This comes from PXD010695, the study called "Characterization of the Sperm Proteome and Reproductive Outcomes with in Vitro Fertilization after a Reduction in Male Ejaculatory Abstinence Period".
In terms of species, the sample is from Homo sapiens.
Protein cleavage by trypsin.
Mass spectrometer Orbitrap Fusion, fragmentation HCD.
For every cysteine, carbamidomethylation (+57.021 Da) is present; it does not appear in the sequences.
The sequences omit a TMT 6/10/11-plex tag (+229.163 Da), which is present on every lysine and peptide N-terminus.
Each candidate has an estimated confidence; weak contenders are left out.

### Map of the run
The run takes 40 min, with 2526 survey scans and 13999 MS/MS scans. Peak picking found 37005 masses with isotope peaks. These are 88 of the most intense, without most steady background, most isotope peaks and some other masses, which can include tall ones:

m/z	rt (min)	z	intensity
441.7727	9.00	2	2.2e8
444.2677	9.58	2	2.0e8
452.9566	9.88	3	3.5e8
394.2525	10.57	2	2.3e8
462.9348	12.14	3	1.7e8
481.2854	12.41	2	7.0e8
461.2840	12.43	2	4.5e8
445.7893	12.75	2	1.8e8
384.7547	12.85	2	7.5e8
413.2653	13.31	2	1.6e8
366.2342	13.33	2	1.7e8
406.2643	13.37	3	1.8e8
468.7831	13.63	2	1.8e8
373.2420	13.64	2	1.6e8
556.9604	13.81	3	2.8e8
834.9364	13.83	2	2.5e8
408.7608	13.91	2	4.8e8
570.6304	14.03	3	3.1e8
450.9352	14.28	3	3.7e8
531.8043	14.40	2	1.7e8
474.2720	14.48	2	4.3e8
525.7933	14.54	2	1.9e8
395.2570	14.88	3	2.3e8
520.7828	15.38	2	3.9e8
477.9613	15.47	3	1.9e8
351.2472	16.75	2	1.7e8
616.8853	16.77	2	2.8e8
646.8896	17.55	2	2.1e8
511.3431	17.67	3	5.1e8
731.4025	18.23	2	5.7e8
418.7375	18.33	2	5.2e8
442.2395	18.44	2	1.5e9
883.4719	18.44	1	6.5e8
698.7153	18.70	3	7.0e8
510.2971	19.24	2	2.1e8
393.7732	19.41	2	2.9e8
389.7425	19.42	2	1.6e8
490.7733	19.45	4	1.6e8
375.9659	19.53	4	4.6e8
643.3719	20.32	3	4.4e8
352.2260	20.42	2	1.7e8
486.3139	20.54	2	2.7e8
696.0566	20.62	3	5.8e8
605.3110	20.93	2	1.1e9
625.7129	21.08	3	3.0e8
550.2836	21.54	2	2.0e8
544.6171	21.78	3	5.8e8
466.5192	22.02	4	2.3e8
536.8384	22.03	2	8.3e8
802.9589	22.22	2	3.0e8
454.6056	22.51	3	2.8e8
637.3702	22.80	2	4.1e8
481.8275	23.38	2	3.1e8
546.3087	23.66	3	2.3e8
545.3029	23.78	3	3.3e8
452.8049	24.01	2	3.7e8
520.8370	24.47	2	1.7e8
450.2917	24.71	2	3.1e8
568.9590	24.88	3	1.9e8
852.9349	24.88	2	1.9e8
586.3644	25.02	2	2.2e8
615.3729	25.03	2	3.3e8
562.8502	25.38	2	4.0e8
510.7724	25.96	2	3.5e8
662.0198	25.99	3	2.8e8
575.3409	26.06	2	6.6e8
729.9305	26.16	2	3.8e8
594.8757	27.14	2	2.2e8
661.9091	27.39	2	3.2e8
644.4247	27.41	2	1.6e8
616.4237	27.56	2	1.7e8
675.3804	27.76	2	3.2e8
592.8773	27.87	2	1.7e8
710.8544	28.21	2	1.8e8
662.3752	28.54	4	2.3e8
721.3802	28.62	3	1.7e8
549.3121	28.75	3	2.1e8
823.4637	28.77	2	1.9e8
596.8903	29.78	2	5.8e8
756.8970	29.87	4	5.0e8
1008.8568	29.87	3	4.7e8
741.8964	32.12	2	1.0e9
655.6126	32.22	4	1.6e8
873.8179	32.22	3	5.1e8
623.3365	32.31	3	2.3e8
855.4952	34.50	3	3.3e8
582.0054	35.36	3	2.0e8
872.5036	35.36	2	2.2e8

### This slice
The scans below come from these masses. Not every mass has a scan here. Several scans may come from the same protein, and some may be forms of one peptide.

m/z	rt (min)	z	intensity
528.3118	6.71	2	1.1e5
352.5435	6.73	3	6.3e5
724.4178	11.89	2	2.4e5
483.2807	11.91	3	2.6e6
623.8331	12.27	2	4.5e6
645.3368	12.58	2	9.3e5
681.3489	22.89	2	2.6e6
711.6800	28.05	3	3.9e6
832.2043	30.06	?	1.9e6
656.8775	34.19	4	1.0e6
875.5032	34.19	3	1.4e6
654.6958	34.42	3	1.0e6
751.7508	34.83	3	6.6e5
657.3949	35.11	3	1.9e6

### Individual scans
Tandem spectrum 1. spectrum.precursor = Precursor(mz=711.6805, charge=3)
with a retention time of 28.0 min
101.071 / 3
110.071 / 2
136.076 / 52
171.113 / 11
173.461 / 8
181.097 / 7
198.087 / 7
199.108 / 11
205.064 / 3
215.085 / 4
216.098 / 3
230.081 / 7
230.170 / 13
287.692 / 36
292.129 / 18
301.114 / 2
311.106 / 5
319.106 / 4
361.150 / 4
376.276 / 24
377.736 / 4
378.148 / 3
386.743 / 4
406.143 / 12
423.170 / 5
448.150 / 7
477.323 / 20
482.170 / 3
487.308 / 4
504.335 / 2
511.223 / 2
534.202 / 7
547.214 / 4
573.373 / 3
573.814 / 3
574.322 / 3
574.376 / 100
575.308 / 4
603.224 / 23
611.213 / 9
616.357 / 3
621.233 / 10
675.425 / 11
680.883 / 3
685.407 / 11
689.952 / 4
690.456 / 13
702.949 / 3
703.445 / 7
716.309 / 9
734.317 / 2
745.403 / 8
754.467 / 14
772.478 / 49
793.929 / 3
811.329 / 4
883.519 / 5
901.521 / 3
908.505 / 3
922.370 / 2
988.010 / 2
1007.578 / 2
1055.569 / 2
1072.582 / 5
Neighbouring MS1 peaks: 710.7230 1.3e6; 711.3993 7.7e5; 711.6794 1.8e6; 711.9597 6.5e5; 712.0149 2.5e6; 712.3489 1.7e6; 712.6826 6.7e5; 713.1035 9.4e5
Candidates: no peptide assigned

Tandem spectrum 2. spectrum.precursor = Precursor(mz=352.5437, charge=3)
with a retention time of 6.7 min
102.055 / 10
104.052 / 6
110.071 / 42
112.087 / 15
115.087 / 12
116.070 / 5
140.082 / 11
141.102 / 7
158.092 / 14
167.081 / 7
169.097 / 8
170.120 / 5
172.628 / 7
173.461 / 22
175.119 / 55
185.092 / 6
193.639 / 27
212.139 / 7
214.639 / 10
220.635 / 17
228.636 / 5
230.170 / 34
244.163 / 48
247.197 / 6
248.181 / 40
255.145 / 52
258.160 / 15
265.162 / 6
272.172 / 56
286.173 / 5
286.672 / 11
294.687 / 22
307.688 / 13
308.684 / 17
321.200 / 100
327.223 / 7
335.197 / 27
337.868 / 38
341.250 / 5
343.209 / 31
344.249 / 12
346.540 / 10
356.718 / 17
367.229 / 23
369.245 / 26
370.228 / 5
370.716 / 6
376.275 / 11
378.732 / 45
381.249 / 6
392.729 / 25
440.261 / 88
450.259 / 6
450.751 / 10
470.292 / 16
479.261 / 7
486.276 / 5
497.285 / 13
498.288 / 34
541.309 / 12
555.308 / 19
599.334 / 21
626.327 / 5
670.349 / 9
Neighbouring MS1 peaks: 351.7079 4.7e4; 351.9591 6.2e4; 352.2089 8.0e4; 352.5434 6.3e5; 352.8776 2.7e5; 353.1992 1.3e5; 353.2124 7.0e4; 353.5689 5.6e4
Candidates: {"RETPAPR": "99%"}
Source protein: Lamin tail domain-containing protein 2 (LMNTD2, Q8IXW0)
Assigned peaks:
m/z 175.12: y1
m/z 272.17: y2
m/z 343.21: y3
m/z 440.26: y4
m/z 220.64: y4 2+
m/z 541.31: y5
m/z 670.35: y6
m/z 193.64: b1 2+
m/z 258.16: b2 2+
m/z 308.68: b3 2+
m/z 392.73: b5 2+
m/z 158.09: y1-NH3
m/z 255.15: y2-NH3
m/z 498.29: b2-NH3
m/z 599.33: b3-NH3
m/z 346.54: prec-H2O 3+
m/z 102.06: immonium E
m/z 112.09: immonium R-NH3
m/z 230.17: intact tag

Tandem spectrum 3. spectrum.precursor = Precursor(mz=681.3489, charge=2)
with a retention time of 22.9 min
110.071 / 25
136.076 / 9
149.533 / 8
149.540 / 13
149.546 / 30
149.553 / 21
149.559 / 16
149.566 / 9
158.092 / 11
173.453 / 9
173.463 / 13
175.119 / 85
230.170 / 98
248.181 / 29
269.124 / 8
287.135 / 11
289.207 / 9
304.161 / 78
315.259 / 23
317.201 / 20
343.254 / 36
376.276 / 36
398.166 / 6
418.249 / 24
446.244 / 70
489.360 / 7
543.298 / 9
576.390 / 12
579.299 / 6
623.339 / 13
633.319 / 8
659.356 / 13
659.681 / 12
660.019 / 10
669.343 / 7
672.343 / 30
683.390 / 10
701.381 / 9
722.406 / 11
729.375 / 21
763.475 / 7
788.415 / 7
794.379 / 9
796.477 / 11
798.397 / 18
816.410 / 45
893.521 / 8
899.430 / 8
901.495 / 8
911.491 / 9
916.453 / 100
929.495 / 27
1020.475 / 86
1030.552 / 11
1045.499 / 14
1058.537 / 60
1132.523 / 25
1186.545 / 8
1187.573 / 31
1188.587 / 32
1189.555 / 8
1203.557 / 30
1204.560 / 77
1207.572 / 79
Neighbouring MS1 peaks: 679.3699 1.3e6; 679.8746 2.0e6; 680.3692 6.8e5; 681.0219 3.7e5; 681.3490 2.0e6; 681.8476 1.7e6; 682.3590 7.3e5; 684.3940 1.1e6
Candidates: {"SEPWSLEER": "99%"}
Source protein: Mitochondria-eating protein (SPATA18, Q8TC71)
Assigned peaks:
m/z 175.12: y1
m/z 304.16: y2
m/z 633.32: y5
m/z 916.45: y7
m/z 1045.50: y8
m/z 317.20: b1
m/z 446.24: b2
m/z 543.30: b3
m/z 729.38: b4
m/z 816.41: b5
m/z 929.50: b6
m/z 1058.54: b7
m/z 1187.57: b8
m/z 158.09: y1-NH3
m/z 287.14: y2-NH3
m/z 899.43: y7-NH3
m/z 798.40: b5-H2O
m/z 911.49: b6-H2O
m/z 289.21: a1
m/z 418.25: a2
m/z 701.38: a4
m/z 788.42: a5
m/z 901.50: a6
m/z 672.34: prec-H2O 2+
m/z 230.17: intact tag
Probable second peptide in the scan: LPENLYNDR (2+), giving b4 683.39, y6 794.38, b5 796.48, y8 1020.48

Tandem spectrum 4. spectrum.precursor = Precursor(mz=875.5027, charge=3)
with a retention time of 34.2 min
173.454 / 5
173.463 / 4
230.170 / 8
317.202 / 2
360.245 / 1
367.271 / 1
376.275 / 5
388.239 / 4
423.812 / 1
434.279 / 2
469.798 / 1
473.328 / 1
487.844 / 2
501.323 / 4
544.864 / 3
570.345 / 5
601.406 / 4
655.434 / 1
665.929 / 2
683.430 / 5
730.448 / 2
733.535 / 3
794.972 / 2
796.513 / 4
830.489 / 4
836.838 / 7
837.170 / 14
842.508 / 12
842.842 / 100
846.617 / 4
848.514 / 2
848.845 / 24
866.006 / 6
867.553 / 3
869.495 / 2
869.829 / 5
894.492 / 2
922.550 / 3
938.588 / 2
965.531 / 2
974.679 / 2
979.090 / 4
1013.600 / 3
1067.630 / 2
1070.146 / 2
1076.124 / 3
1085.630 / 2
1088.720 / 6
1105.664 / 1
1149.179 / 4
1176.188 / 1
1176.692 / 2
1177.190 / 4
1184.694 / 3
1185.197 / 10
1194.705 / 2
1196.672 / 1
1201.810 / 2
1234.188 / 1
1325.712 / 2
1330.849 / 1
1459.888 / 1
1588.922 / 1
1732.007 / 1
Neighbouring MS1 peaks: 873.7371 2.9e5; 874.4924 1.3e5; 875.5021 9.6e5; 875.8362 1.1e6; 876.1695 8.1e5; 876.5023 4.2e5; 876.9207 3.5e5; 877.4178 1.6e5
Candidates: {"SAIS(ph)LLAAEEEINQLKK": "99%"}
Source protein: Mitochondria-eating protein (SPATA18, Q8TC71)
Assigned peaks:
m/z 376.28: y1
m/z 733.54: y2
m/z 367.27: y2 2+
m/z 846.62: y3
m/z 423.81: y3 2+
m/z 974.68: y4
m/z 487.84: y4 2+
m/z 1088.72: y5
m/z 544.86: y5 2+
m/z 1201.81: y6
m/z 601.41: y6 2+
m/z 1330.85: y7
m/z 665.93: y7 2+
m/z 1459.89: y8
m/z 730.45: y8 2+
m/z 1588.92: y9
m/z 794.97: y9 2+
m/z 830.49: y10 2+
m/z 866.01: y11 2+
m/z 922.55: y12 2+
m/z 979.09: y13 2+
m/z 317.20: b1
m/z 388.24: b2
m/z 501.32: b3
m/z 894.49: b6
m/z 965.53: b7
m/z 1013.60: y14-H3PO4 2+
m/z 1070.15: y15-H3PO4 2+
m/z 1105.66: y16-H3PO4 2+
m/z 570.35: b4-H3PO4
m/z 683.43: b5-H3PO4
m/z 796.51: b6-H3PO4
m/z 867.55: b7-H3PO4
m/z 938.59: b8-H3PO4
m/z 1067.63: b9-H3PO4
m/z 1196.67: b10-H3PO4
m/z 1325.71: b11-H3PO4
m/z 1076.12: b16-H3PO4 2+
m/z 360.25: a2
m/z 473.33: a3
m/z 842.84: prec-H3PO4 3+
m/z 869.50: prec-H2O 3+
m/z 869.83: prec-NH3 3+
m/z 230.17: intact tag

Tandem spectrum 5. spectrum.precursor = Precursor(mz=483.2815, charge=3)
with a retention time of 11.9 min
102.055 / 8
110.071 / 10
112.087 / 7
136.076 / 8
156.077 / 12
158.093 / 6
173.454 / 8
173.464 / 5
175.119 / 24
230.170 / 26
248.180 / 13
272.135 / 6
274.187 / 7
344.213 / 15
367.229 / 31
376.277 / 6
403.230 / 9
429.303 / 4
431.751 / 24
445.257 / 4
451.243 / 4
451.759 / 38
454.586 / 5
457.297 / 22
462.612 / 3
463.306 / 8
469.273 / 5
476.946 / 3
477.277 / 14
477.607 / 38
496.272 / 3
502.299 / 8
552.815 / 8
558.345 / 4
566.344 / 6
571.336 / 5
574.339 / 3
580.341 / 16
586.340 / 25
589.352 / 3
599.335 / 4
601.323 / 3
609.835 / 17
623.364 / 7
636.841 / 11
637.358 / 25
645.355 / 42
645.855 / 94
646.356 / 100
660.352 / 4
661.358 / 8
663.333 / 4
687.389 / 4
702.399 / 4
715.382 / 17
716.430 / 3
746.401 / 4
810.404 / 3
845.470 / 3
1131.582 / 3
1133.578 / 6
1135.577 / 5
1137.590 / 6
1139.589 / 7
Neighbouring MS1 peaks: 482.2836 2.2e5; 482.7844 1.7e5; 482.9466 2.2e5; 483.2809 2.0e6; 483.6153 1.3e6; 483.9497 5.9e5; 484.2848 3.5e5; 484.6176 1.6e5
Candidates: {"NLEESKNR": "99%"}
Source protein: Mitochondria-eating protein (SPATA18, Q8TC71)
Assigned peaks:
m/z 175.12: y1
m/z 367.23: y4 2+
m/z 431.75: y5 2+
m/z 496.27: y6 2+
m/z 552.82: y7 2+
m/z 344.21: b1
m/z 457.30: b2
m/z 586.34: b3
m/z 715.38: b4
m/z 580.34: b6 2+
m/z 637.36: b7 2+
m/z 158.09: y1-NH3
m/z 272.14: y2-NH3
m/z 716.43: y4-NH3
m/z 845.47: y5-NH3
m/z 571.34: b6-H2O 2+
m/z 429.30: a2
m/z 558.35: a3
m/z 687.39: a4
m/z 477.28: prec-H2O 3+
m/z 477.61: prec-NH3 3+
m/z 574.34: int ESK
m/z 102.06: immonium E
m/z 112.09: immonium R-NH3
m/z 230.17: intact tag

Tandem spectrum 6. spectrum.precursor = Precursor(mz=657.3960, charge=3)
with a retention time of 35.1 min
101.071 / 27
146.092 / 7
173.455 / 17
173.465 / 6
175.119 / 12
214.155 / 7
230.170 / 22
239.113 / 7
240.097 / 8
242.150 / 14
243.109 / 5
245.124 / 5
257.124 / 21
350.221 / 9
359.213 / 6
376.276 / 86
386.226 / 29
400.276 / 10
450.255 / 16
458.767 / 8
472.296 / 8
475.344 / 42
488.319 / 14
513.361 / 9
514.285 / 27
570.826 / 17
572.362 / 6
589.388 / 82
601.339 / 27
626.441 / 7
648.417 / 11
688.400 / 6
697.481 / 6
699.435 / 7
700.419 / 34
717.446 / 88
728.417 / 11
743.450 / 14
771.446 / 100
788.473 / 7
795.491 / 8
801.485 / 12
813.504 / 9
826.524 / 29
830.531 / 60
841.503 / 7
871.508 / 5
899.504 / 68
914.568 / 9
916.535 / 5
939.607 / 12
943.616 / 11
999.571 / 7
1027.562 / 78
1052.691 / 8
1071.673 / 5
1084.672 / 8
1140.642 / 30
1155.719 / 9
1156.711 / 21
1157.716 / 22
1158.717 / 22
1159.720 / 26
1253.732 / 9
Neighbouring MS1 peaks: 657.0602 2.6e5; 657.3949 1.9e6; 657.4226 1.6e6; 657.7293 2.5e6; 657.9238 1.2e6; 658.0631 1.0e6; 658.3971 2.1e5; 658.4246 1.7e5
Candidates: {"ELEGLQQLLQNVK": "99%"}
Source protein: Golgin subfamily A member 3 (GOLGA3, Q08378)
Assigned peaks:
m/z 376.28: y1
m/z 475.34: y2
m/z 589.39: y3
m/z 717.45: y4
m/z 830.53: y5
m/z 943.62: y6
m/z 1071.67: y7
m/z 359.21: b1
m/z 472.30: b2
m/z 601.34: b3
m/z 771.45: b5
m/z 899.50: b6
m/z 1027.56: b7
m/z 1140.64: b8
m/z 1253.73: b9
m/z 572.36: y3-NH3
m/z 699.44: y4-H2O
m/z 700.42: y4-NH3
m/z 813.50: y5-NH3
m/z 743.45: a5
m/z 871.51: a6
m/z 999.57: a7
m/z 214.16: int LQ-CO
m/z 242.15: int LQ
m/z 243.11: int QN
m/z 257.12: int QQ
m/z 101.07: immonium Q
m/z 230.17: intact tag

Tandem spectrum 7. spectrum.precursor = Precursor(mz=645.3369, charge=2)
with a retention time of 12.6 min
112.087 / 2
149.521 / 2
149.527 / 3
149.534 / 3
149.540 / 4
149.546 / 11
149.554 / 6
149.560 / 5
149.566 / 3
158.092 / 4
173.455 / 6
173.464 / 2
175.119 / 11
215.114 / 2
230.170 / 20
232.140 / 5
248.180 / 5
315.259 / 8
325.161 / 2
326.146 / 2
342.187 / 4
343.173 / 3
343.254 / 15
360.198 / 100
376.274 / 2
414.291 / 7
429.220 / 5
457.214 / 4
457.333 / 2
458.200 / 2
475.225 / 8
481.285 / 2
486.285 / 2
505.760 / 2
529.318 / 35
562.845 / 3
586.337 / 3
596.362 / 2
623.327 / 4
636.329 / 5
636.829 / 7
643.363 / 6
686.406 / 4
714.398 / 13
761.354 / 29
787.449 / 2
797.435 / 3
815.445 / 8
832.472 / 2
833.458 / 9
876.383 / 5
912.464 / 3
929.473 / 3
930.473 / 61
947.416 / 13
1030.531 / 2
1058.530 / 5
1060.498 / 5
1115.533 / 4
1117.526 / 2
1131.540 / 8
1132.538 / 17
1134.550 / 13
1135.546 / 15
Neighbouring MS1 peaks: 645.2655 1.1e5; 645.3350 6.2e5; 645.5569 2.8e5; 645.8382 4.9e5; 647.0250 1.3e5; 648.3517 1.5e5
Candidates: {"LADGGATN(deam)QGR": "99%"}
Source protein: Galectin-3-binding protein (LGALS3BP, Q08380)
Assigned peaks:
m/z 175.12: y1
m/z 232.14: y2
m/z 360.20: y3
m/z 475.23: y4
m/z 761.35: y8
m/z 876.38: y9
m/z 947.42: y10
m/z 343.25: b1
m/z 414.29: b2
m/z 529.32: b3
m/z 586.34: b4
m/z 643.36: b5
m/z 714.40: b6
m/z 815.45: b7
m/z 930.47: b8
m/z 1058.53: b9
m/z 158.09: y1-NH3
m/z 215.11: y2-NH3
m/z 342.19: y3-H2O
m/z 343.17: y3-NH3
m/z 457.21: y4-H2O
m/z 458.20: y4-NH3
m/z 797.44: b7-H2O
m/z 912.46: b8-H2O
m/z 315.26: a1
m/z 686.41: a6
m/z 787.45: a7
m/z 1030.53: a9
m/z 636.33: prec-H2O 2+
m/z 112.09: immonium R-NH3
m/z 230.17: intact tag
m/z 636.83: prec-H2O 2+ 13C

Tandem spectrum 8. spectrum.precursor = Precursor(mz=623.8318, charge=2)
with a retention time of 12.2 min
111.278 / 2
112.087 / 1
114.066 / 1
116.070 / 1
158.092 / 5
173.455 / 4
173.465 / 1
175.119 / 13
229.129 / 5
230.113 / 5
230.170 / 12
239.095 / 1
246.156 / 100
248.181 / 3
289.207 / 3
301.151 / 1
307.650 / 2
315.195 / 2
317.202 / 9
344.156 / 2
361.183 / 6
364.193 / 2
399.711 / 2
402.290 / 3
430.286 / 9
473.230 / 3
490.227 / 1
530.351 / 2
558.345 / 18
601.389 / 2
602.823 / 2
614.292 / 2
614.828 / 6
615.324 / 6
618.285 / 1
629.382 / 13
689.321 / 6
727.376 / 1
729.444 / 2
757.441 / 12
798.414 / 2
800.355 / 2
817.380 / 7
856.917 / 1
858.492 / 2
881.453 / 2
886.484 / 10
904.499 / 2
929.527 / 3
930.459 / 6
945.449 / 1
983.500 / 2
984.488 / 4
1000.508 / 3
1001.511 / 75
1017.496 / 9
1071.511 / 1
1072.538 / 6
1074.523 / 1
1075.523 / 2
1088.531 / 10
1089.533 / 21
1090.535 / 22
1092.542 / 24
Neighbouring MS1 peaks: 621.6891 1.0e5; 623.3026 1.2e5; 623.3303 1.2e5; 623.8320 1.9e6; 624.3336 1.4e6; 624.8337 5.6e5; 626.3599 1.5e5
Candidates: {"SLQAQEDAR": "99%"}
Source protein: Mitochondria-eating protein (SPATA18, Q8TC71)
Assigned peaks:
m/z 175.12: y1
m/z 246.16: y2
m/z 361.18: y3
m/z 490.23: y4
m/z 618.29: y5
m/z 689.32: y6
m/z 817.38: y7
m/z 930.46: y8
m/z 317.20: b1
m/z 430.29: b2
m/z 558.35: b3
m/z 629.38: b4
m/z 757.44: b5
m/z 886.48: b6
m/z 1001.51: b7
m/z 1072.54: b8
m/z 158.09: y1-NH3
m/z 229.13: y2-NH3
m/z 344.16: y3-NH3
m/z 800.36: y7-NH3
m/z 983.50: b7-H2O
m/z 984.49: b7-NH3
m/z 289.21: a1
m/z 402.29: a2
m/z 530.35: a3
m/z 601.39: a4
m/z 729.44: a5
m/z 858.49: a6
m/z 614.83: prec-H2O 2+
m/z 615.32: prec-NH3 2+
m/z 112.09: immonium R-NH3
m/z 230.17: intact tag

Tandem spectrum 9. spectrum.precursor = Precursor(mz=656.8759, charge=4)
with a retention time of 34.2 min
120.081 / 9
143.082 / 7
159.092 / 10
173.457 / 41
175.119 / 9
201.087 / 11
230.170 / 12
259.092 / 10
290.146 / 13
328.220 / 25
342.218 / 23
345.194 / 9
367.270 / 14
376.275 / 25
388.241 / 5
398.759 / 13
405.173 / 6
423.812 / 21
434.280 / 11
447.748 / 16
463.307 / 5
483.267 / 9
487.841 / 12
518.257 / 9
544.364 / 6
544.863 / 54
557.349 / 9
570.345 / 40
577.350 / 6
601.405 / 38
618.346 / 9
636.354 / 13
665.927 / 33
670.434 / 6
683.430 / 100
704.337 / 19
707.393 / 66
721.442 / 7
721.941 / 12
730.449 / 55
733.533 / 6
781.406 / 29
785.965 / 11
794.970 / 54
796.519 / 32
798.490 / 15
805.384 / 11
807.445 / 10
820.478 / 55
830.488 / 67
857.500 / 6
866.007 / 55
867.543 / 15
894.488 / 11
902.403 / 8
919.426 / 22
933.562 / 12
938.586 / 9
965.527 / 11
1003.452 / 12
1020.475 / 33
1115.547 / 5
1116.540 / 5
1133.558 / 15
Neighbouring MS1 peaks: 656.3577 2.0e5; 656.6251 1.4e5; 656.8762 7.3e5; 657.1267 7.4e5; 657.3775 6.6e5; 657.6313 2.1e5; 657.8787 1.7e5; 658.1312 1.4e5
Same neutral mass as scan 4, in a different charge state and at about the same time. Shared peaks include scan 4's y4 2+, y5 2+, y6 2+, y7 2+, y8 2+, y9 2+, y10 2+ and y11 2+.
Candidates: {"SAIS(ph)LLAAEEEINQLKK": "95%"}
Source protein: Mitochondria-eating protein (SPATA18, Q8TC71)
Assigned peaks:
m/z 376.28: y1
m/z 733.53: y2
m/z 367.27: y2 2+
m/z 423.81: y3 2+
m/z 487.84: y4 2+
m/z 544.86: y5 2+
m/z 601.41: y6 2+
m/z 665.93: y7 2+
m/z 730.45: y8 2+
m/z 794.97: y9 2+
m/z 830.49: y10 2+
m/z 866.01: y11 2+
m/z 388.24: b2
m/z 781.41: b5
m/z 894.49: b6
m/z 965.53: b7
m/z 721.44: y8-H2O 2+
m/z 721.94: y8-NH3 2+
m/z 785.97: y9-H2O 2+
m/z 857.50: y11-NH3 2+
m/z 570.35: b4-H3PO4
m/z 683.43: b5-H3PO4
m/z 796.52: b6-H3PO4
m/z 867.54: b7-H3PO4
m/z 938.59: b8-H3PO4
m/z 143.08: int AA
m/z 201.09: int AE
m/z 259.09: int EE
m/z 230.17: intact tag

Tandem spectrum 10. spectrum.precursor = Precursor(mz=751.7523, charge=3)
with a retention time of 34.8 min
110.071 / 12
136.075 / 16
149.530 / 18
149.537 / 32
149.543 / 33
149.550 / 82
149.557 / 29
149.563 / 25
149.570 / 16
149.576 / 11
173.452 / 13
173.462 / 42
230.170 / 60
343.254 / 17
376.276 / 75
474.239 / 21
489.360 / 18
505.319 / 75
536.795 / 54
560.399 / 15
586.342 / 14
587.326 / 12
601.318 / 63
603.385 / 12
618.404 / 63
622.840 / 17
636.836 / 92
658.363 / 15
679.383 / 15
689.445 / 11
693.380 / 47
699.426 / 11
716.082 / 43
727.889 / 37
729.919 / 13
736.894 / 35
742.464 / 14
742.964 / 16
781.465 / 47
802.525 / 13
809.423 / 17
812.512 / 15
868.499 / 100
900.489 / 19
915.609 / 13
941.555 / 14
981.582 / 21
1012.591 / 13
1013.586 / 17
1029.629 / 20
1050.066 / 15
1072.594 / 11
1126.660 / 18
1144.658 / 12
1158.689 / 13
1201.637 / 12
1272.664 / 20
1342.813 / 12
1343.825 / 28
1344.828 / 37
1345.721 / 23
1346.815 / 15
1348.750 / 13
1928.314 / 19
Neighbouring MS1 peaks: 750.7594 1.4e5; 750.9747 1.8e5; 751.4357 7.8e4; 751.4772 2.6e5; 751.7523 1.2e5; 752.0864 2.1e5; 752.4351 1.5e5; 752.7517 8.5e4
Candidates: {"RLPVMMDEALSYLEK": "99%"}
Source protein: Dolichyl-phosphate beta-glucosyltransferase (ALG5, Q9Y673)
Assigned peaks:
m/z 376.28: y1
m/z 505.32: y2
m/z 618.40: y3
m/z 781.47: y4
m/z 868.50: y5
m/z 981.58: y6
m/z 1072.59: b7
m/z 536.80: b7 2+
m/z 1201.64: b8
m/z 601.32: b8 2+
m/z 1272.66: b9
m/z 636.84: b9 2+
m/z 693.38: b10 2+
m/z 736.89: b11 2+
m/z 727.89: b11-H2O 2+
m/z 809.42: b12-H2O 2+
m/z 136.08: immonium Y
m/z 230.17: intact tag

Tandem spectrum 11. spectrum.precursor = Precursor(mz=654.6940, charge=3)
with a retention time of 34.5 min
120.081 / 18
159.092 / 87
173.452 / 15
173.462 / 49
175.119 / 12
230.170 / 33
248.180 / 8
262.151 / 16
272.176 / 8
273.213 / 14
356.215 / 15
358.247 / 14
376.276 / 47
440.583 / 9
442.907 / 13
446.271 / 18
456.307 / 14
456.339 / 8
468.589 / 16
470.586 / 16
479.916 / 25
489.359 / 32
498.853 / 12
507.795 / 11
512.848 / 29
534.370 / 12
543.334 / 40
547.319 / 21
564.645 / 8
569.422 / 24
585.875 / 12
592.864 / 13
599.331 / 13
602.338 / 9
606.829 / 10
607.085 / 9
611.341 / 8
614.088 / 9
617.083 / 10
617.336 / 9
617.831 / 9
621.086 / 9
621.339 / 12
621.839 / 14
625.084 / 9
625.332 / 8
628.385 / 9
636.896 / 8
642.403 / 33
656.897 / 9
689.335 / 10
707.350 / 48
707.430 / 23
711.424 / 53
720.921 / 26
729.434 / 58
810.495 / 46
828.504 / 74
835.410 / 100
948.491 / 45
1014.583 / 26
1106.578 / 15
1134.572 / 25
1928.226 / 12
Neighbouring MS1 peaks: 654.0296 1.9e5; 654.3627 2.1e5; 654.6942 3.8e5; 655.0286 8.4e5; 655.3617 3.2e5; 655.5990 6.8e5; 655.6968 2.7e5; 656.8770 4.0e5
Candidates: {"EALVSVWLQCTAISR": "99%"}
Source protein: Carboxypeptidase E (CPE, P16870)
Assigned peaks:
m/z 175.12: y1
m/z 262.15: y2
m/z 446.27: y4
m/z 547.32: y5
m/z 707.35: y6
m/z 835.41: y7
m/z 948.49: y8
m/z 1134.57: y9
m/z 543.33: b3
m/z 642.40: b4
m/z 729.43: b5
m/z 828.50: b6
m/z 1014.58: b7
m/z 689.34: y6-H2O
m/z 711.42: b5-H2O
m/z 810.50: b6-H2O
m/z 159.09: immonium W
m/z 230.17: intact tag

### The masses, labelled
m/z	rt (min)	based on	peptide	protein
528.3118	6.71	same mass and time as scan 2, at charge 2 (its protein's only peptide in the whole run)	RETPAPR	LMNTD2 (rests on one peptide)
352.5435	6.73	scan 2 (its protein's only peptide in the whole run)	RETPAPR	LMNTD2 (rests on one peptide)
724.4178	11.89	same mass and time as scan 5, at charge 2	NLEESKNR	SPATA18
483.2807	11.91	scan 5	NLEESKNR	SPATA18
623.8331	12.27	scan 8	SLQAQEDAR	SPATA18
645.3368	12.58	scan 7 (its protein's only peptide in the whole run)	LADGGATN(deam)QGR	LGALS3BP (rests on one peptide)
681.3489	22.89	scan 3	SEPWSLEER	SPATA18
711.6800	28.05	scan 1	unknown	-
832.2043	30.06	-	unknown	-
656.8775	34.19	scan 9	SAIS(ph)LLAAEEEINQLKK	SPATA18
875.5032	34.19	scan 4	SAIS(ph)LLAAEEEINQLKK	SPATA18
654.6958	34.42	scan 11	EALVSVWLQCTAISR	CPE
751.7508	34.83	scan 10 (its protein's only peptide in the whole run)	RLPVMMDEALSYLEK	ALG5 (rests on one peptide)
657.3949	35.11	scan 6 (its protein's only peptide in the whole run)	ELEGLQQLLQNVK	GOLGA3 (rests on one peptide)

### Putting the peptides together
- Scans 3, 4, 5, 8 and 9: 4 peptides of Mitochondria-eating protein (SPATA18, Q8TC71). These scans cover residues 148-172, 176-184 and 198-206 of its 538 residues.